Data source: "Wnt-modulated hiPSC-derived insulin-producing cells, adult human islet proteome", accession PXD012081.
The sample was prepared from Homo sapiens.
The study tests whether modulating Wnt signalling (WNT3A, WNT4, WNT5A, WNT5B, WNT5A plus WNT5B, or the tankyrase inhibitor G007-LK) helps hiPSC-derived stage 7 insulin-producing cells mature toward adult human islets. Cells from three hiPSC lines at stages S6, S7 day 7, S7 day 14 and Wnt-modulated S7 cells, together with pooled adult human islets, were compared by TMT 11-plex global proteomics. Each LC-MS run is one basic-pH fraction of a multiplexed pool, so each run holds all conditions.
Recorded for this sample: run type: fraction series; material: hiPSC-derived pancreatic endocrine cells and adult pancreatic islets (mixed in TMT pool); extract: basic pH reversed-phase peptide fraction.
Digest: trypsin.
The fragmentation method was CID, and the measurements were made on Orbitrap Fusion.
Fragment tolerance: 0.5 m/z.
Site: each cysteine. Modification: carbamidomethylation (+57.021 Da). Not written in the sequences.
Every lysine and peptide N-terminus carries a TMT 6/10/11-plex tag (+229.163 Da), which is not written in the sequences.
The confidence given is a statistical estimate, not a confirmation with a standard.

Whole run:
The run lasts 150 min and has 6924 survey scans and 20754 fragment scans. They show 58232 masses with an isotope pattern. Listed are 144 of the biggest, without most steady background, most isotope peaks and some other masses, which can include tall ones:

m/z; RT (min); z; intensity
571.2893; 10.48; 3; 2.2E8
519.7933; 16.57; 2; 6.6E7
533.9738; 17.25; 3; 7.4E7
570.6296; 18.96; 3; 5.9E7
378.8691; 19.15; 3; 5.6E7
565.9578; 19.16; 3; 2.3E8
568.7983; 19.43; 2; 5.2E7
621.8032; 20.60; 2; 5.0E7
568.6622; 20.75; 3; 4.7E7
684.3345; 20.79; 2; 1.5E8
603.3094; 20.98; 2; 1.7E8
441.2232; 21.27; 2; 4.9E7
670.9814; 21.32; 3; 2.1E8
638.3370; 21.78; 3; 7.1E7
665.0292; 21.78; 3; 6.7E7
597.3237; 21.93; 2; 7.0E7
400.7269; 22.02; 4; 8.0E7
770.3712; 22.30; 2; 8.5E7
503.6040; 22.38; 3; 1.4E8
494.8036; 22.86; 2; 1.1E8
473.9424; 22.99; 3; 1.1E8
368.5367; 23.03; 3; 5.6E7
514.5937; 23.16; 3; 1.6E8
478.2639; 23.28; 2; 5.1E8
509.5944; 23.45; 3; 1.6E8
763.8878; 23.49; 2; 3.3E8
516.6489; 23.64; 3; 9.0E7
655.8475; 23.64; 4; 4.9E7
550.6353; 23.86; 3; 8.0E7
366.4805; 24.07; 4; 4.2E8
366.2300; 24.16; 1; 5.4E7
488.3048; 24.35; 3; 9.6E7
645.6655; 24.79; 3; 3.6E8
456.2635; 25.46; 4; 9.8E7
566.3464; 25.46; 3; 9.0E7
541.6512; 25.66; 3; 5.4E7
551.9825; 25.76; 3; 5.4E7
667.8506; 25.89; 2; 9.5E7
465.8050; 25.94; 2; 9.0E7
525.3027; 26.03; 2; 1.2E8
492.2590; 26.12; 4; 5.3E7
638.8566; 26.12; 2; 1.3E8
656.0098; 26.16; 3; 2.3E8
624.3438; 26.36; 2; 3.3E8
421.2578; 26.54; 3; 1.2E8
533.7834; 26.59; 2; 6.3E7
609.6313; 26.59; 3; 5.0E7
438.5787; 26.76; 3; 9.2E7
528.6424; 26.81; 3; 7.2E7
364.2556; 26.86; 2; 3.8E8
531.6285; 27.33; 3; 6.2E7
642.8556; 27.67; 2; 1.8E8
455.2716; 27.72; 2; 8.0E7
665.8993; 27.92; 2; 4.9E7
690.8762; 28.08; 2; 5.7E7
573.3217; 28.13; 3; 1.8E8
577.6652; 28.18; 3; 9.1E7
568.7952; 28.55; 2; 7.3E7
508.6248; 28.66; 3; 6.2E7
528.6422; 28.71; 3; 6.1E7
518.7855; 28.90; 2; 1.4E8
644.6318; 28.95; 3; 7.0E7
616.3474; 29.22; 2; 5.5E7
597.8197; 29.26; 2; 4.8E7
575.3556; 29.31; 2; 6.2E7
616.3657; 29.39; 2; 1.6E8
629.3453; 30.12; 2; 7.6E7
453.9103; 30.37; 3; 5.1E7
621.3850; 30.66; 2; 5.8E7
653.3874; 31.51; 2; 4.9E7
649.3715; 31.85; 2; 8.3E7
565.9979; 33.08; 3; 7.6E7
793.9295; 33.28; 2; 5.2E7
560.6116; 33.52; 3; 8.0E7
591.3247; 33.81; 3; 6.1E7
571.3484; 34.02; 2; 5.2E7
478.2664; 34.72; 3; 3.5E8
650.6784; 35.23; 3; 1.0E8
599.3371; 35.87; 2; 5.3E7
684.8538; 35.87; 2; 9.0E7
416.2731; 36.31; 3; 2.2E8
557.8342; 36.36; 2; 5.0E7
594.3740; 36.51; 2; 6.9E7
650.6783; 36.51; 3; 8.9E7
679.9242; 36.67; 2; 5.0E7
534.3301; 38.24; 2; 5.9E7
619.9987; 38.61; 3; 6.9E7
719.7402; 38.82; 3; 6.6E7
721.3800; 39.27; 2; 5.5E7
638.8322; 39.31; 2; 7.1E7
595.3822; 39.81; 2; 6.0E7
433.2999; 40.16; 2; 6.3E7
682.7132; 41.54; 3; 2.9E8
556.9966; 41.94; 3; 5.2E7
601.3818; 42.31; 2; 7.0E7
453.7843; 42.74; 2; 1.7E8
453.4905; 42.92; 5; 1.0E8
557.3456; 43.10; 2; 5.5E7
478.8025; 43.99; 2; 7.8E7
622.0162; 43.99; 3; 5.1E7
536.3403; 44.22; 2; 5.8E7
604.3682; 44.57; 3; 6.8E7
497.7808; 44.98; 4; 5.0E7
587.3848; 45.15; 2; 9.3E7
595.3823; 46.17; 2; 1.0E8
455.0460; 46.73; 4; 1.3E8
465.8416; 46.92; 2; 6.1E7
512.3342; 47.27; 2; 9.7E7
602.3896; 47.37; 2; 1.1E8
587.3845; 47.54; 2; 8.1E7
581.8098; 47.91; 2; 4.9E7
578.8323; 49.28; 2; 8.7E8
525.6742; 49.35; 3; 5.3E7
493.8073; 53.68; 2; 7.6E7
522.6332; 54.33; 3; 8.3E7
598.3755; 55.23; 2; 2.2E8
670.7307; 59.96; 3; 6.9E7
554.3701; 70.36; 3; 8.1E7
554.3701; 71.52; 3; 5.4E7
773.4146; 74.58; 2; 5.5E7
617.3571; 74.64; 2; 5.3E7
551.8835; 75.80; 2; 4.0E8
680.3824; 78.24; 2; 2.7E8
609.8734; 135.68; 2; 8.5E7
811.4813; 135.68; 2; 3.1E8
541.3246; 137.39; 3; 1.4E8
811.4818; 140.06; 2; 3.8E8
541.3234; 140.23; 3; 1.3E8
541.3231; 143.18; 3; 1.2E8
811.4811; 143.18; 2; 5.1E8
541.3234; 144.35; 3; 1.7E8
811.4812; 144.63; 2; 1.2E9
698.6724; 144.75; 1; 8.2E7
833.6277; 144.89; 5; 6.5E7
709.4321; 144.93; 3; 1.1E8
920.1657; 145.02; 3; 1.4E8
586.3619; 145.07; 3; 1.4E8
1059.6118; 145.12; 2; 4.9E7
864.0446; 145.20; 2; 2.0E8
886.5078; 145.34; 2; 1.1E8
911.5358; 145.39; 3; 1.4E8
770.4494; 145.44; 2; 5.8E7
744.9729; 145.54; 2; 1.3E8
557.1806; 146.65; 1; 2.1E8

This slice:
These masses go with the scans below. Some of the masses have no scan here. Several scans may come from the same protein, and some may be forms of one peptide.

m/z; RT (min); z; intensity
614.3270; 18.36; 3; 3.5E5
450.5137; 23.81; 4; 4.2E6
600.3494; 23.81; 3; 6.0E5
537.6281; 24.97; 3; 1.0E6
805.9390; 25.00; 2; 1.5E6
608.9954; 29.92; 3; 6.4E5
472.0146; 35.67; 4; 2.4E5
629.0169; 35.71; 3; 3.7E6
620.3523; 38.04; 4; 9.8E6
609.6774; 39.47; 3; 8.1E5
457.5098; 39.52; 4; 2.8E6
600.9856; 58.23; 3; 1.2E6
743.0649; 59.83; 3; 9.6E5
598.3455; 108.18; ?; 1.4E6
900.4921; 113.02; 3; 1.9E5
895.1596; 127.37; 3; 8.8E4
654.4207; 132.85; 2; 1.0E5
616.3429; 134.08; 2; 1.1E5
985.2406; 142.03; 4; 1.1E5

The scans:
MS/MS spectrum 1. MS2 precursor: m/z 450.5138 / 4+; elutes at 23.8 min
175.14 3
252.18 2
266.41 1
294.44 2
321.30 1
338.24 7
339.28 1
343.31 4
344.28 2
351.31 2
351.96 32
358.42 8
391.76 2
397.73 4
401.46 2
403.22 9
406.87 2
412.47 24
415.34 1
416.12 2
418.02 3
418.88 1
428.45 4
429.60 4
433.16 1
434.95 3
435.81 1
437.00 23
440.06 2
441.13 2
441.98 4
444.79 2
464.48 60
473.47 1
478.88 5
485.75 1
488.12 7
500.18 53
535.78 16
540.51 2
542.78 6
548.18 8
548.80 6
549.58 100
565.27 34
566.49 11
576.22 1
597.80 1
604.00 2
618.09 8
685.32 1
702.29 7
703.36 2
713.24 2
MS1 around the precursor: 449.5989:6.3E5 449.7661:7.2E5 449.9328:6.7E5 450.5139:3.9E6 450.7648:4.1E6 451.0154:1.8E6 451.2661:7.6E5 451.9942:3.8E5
Assignments: 175.14 = y1 +R, 338.24 = y2 +Y, 565.27 = y4 +NI, 702.29 = y5 +H, 351.96 = y5^2+, 437.00 = y7^2+ +AV, 542.78 = y9^2+ +PD, 464.48 = b4^2+, 500.18 = b5^2+ +A, 549.58 = b6^2+ +V, 618.09 = b7^2+ +H, 412.47 = b7^3+, 703.36 = y5 isotope
Call: KQPDAVHNIYR
P(correct): 99%
Source protein: Oxysterol-binding protein-related protein 1 (OSBPL1A, Q9BXW6)

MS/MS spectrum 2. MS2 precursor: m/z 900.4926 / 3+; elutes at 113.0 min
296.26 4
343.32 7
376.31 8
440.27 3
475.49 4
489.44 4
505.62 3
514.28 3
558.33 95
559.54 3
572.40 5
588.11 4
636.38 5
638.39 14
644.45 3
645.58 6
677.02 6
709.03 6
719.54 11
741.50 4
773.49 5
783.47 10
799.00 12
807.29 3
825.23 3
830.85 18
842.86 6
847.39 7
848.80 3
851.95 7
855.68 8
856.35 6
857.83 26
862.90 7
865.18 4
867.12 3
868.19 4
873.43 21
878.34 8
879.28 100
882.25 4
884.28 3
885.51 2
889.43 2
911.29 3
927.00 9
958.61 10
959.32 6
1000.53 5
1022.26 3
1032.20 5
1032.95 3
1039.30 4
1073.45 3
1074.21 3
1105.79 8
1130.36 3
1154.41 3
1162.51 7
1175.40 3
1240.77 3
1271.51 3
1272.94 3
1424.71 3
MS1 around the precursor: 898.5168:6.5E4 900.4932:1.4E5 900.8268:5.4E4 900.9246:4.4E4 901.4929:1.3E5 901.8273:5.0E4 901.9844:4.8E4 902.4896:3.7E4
Assignments: 376.31 = y1 +K, 489.44 = y2 +L, 636.38 = y3 +M[Oxidation], 783.47 = y4 +F, 927.00 = y13^2+, 709.03 = b8^2+, 773.49 = b9^2+ +E, 830.85 = b10^2+ +D, 1105.79 = b14^2+
Call: M[Oxidation]KIPETLEEDQQFM[Oxidation]LK
P(correct): 99%
Source protein: Translocation protein SEC63 homolog (SEC63, Q9UGP8)

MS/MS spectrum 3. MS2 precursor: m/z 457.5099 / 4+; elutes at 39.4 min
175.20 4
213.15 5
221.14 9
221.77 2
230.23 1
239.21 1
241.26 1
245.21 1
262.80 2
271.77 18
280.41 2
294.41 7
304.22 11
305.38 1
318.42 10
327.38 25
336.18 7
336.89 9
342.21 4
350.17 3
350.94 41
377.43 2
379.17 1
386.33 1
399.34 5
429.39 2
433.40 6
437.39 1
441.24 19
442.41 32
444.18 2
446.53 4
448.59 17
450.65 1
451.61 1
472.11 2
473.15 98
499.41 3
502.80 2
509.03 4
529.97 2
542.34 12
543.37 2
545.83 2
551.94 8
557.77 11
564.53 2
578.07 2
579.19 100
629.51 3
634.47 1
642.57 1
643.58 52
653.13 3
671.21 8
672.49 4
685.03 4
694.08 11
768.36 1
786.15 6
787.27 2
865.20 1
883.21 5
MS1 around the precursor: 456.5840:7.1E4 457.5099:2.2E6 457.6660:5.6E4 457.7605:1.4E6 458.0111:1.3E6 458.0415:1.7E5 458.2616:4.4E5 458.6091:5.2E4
Assignments: 175.20 = y1 +R, 304.22 = y2 +E, 441.24 = y3 +H, 221.14 = y3^2+, 542.34 = y4 +T, 271.77 = y4^2+, 671.21 = y5 +E, 336.18 = y5^2+, 786.15 = y6 +D, 883.21 = y7 +P, 442.41 = y7^2+, 294.41 = b1^2+ +K, 350.94 = b2^2+ +L, 399.34 = b3^2+ +P, 473.15 = b4^2+ +F, 579.19 = b6^2+ +PD, 643.58 = b7^2+ +E, 694.08 = b8^2+ +T, 327.38 = y5-H2O^2+, 672.49 = a2, 543.37 = y4 isotope, 787.27 = y6 isotope
Call: KLPFPDETHER
P(correct): 99%
Source protein: GPI-anchor transamidase component GPAA1 (GPAA1, O43292)

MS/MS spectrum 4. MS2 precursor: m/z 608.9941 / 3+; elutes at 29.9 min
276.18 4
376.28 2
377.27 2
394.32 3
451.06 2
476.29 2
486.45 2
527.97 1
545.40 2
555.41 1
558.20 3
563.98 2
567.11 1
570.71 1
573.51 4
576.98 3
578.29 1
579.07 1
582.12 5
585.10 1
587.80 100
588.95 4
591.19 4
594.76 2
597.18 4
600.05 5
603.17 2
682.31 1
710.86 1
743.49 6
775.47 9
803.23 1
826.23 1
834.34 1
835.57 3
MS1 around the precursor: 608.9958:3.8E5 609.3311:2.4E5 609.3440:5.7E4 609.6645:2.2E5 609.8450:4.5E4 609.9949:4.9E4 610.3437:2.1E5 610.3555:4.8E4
Assignments: 276.18 = y2 +TR, 587.80 = b1 +K, 394.32 = b3^2+ +AE, 486.45 = b5^2+ +IA, 775.47 = b10^2+, 588.95 = b1 isotope
Call: KAEIAM[Oxidation]NMGETR
P(correct): 50%
Other possibilities: KAEIAMNM[Oxidation]GETR [50%]
Positional isomers that this scan does not fully resolve.
Source protein: FRAS1-related extracellular matrix protein 1 (FREM1, Q5H8C1)

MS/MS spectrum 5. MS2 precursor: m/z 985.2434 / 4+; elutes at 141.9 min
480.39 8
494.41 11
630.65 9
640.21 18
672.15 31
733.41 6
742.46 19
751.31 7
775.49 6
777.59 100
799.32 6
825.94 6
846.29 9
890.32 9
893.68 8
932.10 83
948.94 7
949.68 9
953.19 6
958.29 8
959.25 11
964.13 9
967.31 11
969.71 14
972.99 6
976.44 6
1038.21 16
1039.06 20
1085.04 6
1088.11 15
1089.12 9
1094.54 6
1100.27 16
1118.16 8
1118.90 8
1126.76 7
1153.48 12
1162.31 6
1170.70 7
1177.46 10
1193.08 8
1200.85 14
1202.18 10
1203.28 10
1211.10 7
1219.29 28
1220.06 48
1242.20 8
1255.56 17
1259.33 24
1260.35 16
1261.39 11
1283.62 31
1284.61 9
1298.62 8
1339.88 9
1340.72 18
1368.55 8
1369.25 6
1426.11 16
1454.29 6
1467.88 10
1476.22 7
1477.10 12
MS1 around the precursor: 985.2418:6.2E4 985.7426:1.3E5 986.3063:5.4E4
Assignments: 640.21 = y5, 890.32 = y7 +LH, 1088.11 = y9 +TP, 1202.18 = y10 +N, 1259.33 = y11 +G, 1193.08 = y21^2+, 1298.62 = y23^2+ +PN, 846.29 = b6, 959.25 = b7 +L, 672.15 = b10^2+ +LNR, 777.59 = b12^2+ +PN, 825.94 = b13^2+ +P, 1118.90 = b18^2+, 1220.06 = b20^2+ +SD, 1283.62 = b21^2+ +Q, 1339.88 = b22^2+ +L, 1368.55 = b23^2+ +G, 1426.11 = b24^2+ +N, 1476.22 = b25^2+ +T, 1100.27 = b28^3+ +PLH, 1200.85 = b31^3+ +CAA, 932.10 = y16^2+ or b15^2+, 1038.21 = y18^2+ or b17^2+, 1089.12 = y9 isotope, 1203.28 = y10 isotope, 1260.35 = y11 isotope
Call: TTELTALLNRPNPPDVNCSDQLGNTPLHCAAYR
P(correct): 99%
Source protein: Oxysterol-binding protein-related protein 1 (OSBPL1A, Q9BXW6)

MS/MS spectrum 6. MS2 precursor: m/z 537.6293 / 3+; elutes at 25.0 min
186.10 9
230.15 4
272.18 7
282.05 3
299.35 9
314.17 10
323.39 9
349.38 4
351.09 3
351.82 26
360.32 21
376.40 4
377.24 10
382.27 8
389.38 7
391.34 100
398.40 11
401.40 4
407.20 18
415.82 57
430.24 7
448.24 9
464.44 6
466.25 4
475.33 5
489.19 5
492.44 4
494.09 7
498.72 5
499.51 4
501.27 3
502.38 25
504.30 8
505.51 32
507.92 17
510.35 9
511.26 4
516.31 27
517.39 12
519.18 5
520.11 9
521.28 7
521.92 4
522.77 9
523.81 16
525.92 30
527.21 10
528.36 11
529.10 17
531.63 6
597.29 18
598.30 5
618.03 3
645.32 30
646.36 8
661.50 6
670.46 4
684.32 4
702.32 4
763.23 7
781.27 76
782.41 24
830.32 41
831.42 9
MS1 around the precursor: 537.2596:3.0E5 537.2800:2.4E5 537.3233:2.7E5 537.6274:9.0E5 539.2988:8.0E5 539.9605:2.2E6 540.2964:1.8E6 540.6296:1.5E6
Assignments: 272.18 = y2 +PR, 597.29 = y5 +PVE, 299.35 = y5^2+, 781.27 = y7 +PS, 391.34 = y7^2+, 430.24 = b2 +VT, 645.32 = b4 +SQ, 702.32 = b5 +G, 830.32 = b6 +Q, 415.82 = b6^2+, 507.92 = b8^2+ +PS, 670.46 = b11^2+ +PVE, 489.19 = a3, 598.30 = y5 isotope, 646.36 = b4 isotope, 782.41 = y7 isotope, 831.42 = b6 isotope
Call: VTSQGQPSPVEPR
P(correct): 99%
Source protein: Ral GTPase-activating protein subunit alpha-2 (RALGAPA2, Q2PPJ7)

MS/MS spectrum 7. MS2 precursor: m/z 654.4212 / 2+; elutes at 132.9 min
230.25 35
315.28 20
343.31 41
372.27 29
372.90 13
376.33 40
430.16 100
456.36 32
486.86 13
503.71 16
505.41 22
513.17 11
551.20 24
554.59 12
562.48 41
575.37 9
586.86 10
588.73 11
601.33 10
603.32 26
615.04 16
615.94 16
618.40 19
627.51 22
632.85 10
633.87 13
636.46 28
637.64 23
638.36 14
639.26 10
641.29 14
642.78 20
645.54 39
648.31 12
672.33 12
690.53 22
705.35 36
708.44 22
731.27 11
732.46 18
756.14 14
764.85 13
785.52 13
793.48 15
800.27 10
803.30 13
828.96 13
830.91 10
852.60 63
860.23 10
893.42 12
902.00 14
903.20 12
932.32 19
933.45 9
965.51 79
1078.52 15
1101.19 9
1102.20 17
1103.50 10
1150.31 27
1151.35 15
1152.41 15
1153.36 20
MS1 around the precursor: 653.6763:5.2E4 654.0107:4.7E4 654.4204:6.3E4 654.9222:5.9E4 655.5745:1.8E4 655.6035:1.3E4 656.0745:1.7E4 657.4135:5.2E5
Assignments: 376.33 = y1 +K, 505.41 = y2 +E, 618.40 = y3 +L, 705.35 = y4 +S, 852.60 = y5 +F, 965.51 = y6 +I, 343.31 = b1 +I, 456.36 = b2 +I, 603.32 = b3 +F, 690.53 = b4 +S, 601.33 = y3-NH3, 785.52 = b5-H2O, 315.28 = a1, 575.37 = a3, 645.54 = precursor-H2O^2+
Call: IIFSLEK
P(correct): 99%
Source protein: Janus kinase and microtubule-interacting protein 2 (JAKMIP2, Q96AA8)

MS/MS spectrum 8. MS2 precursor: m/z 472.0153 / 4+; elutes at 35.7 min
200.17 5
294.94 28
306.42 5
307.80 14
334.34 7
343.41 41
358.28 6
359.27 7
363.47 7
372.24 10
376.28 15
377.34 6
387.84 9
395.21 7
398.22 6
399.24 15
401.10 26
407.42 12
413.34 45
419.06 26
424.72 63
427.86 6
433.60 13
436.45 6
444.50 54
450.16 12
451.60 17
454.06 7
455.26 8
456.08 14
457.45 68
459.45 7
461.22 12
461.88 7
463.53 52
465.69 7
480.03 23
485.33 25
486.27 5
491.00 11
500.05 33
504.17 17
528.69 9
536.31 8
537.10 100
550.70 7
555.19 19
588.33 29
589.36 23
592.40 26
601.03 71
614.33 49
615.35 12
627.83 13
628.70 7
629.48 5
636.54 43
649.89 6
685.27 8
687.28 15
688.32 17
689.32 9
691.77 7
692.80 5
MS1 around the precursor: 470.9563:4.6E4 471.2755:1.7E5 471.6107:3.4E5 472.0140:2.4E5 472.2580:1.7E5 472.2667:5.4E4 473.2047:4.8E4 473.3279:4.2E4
Assignments: 376.28 = y1 +K, 387.84 = y4^2+ +HNM[Oxidation], 444.50 = y5^2+ +L, 480.03 = y6^2+ +A, 537.10 = y7^2+ +N, 601.03 = y8^2+ +Q, 401.10 = y8^3+, 636.54 = y9^2+ +A, 424.72 = y9^3+, 372.24 = b2 +AA, 485.33 = b3 +L, 614.33 = b4 +E, 685.27 = b5 +A, 407.42 = b6^2+ +Q, 500.05 = b8^2+ +NA, 359.27 = y1-NH3, 457.45 = a3, 486.27 = b3 isotope, 615.35 = b4 isotope
Call: AALEAQNALHNM[Oxidation]K
P(correct): 99%
Source protein: CUGBP Elav-like family member 1 (CELF1, Q92879)

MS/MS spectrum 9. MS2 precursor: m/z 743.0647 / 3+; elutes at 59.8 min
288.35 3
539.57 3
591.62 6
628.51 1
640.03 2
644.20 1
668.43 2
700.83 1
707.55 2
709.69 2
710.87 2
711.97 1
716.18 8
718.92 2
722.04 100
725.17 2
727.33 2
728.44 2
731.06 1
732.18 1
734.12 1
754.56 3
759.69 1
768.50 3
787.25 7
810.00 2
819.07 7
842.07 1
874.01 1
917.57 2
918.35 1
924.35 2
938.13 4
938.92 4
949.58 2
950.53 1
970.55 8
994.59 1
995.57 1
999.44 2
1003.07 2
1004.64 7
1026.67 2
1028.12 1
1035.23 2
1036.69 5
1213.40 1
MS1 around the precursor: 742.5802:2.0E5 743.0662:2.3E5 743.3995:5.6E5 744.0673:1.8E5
Assignments: 288.35 = y2 +LR, 819.07 = y13^2+, 539.57 = b5^2+, 640.03 = b7^2+ +SN, 768.50 = b10^2+ +GTV, 970.55 = b14^2+
Call: VFDKESNGTVM[Oxidation]GAELR
P(correct): 99%
Source protein: Myosin light chain 4 (MYL4, P12829)

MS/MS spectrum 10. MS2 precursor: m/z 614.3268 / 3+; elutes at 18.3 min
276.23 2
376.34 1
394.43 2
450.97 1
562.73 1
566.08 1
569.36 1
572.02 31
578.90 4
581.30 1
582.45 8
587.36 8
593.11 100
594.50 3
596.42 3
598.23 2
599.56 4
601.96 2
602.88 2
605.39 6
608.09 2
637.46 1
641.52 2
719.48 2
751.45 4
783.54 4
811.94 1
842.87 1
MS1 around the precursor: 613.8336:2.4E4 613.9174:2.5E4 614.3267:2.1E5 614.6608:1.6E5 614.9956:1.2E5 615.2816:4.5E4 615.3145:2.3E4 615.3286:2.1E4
Assignments: 276.23 = y2 +TR, 587.36 = b1 +K, 394.43 = b3^2+ +AE, 783.54 = b10^2+
Call: KAEIAM[Oxidation]NM[Oxidation]GETR
P(correct): 90%
Source protein: FRAS1-related extracellular matrix protein 1 (FREM1, Q5H8C1)

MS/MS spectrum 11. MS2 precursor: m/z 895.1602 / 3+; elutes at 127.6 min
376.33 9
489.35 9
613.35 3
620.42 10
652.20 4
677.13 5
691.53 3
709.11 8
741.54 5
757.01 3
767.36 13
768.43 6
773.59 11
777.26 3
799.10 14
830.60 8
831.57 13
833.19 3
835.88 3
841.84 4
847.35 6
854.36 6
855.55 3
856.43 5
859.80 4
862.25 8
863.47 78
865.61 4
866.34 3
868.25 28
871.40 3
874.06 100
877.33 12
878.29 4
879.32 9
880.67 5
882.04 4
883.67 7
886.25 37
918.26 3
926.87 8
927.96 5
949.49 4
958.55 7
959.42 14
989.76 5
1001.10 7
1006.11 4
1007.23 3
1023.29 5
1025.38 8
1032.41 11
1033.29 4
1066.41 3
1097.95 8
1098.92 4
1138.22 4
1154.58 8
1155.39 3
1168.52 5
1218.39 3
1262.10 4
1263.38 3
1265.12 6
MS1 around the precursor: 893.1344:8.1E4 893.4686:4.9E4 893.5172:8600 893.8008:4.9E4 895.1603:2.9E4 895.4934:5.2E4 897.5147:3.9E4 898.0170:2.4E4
Against scan 2, this peptide measures about 16.00 Da lighter. Shared peaks include that scan's b8^2+, b9^2+, y1 and y2. Moved by the same mass, divided by the ion's charge: scan 2's b14^2+ to 1097.95, y3 to 620.42, y4 to 767.36.
Assignments: 376.33 = y1 +K, 489.35 = y2 +L, 620.42 = y3 +M, 767.36 = y4 +F, 709.11 = b8^2+, 773.59 = b9^2+ +E, 959.42 = b12^2+ +DQQ, 1032.41 = b13^2+ +F, 1097.95 = b14^2+ +M, 830.60 = b3-NH3, 886.25 = b11-H2O^2+, 1154.58 = b15^2+ or y15^2+, 768.43 = y4 isotope
Call: M[Oxidation]KIPETLEEDQQFMLK
P(correct): 98%
Source protein: Translocation protein SEC63 homolog (SEC63, Q9UGP8)

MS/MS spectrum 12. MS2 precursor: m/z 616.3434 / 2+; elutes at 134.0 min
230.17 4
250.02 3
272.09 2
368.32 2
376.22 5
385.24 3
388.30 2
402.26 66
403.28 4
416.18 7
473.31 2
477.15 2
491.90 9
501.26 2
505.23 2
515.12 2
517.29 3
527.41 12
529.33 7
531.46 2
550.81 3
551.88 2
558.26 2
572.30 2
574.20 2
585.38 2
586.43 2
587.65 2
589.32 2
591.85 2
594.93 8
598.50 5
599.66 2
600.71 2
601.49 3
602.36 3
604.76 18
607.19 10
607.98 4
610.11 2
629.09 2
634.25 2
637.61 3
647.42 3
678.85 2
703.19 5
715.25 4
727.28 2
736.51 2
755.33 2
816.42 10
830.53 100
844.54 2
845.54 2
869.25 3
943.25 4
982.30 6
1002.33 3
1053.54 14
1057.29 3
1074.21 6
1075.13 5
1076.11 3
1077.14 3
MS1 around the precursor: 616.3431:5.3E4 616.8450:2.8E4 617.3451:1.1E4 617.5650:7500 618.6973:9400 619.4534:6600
Assignments: 402.26 = y4, 517.29 = y5 +D, 703.19 = y6 +W, 816.42 = y7 +L, 416.18 = b1 +W, 529.33 = b2 +L, 715.25 = b3 +W, 830.53 = b4 +D, 272.09 = y3-NH3, 385.24 = y4-NH3, 388.30 = a1, 607.19 = precursor-H2O^2+, 403.28 = y4 isotope
Call: WLWDIGGR
P(correct): 99%
Source protein: FRAS1-related extracellular matrix protein 1 (FREM1, Q5H8C1)

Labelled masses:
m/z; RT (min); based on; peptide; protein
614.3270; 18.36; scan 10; KAEIAM[Oxidation]NM[Oxidation]GETR; FREM1
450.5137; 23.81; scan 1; KQPDAVHNIYR; OSBPL1A
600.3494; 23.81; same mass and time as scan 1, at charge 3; KQPDAVHNIYR; OSBPL1A
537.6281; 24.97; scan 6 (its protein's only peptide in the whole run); VTSQGQPSPVEPR; RALGAPA2 (rests on one peptide)
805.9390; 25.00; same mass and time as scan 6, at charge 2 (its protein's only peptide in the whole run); VTSQGQPSPVEPR; RALGAPA2 (rests on one peptide)
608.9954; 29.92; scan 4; KAEIAM[Oxidation]NMGETR (site uncertain); FREM1
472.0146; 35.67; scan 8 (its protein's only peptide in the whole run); AALEAQNALHNM[Oxidation]K; CELF1 (rests on one peptide)
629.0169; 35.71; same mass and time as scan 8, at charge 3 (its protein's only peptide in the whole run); AALEAQNALHNM[Oxidation]K; CELF1 (rests on one peptide)
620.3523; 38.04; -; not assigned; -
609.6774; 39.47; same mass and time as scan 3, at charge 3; KLPFPDETHER; GPAA1
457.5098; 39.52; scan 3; KLPFPDETHER; GPAA1
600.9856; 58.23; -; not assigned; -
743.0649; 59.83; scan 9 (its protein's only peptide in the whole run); VFDKESNGTVM[Oxidation]GAELR; MYL4 (rests on one peptide)
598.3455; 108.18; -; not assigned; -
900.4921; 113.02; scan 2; M[Oxidation]KIPETLEEDQQFM[Oxidation]LK; SEC63
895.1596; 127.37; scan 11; M[Oxidation]KIPETLEEDQQFMLK; SEC63
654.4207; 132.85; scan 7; IIFSLEK; JAKMIP2
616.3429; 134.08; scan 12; WLWDIGGR; FREM1
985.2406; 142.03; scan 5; TTELTALLNRPNPPDVNCSDQLGNTPLHCAAYR; OSBPL1A

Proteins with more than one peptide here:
- Scans 1 and 5: 2 peptides of Oxysterol-binding protein-related protein 1 (OSBPL1A, Q9BXW6). These scans cover residues 154-186 and 268-278 of its 950 residues.
- Scans 4, 10 and 12: 2 peptides of FRAS1-related extracellular matrix protein 1 (FREM1, Q5H8C1). These scans cover residues 1281-1292 and 2101-2108 of its 2179 residues.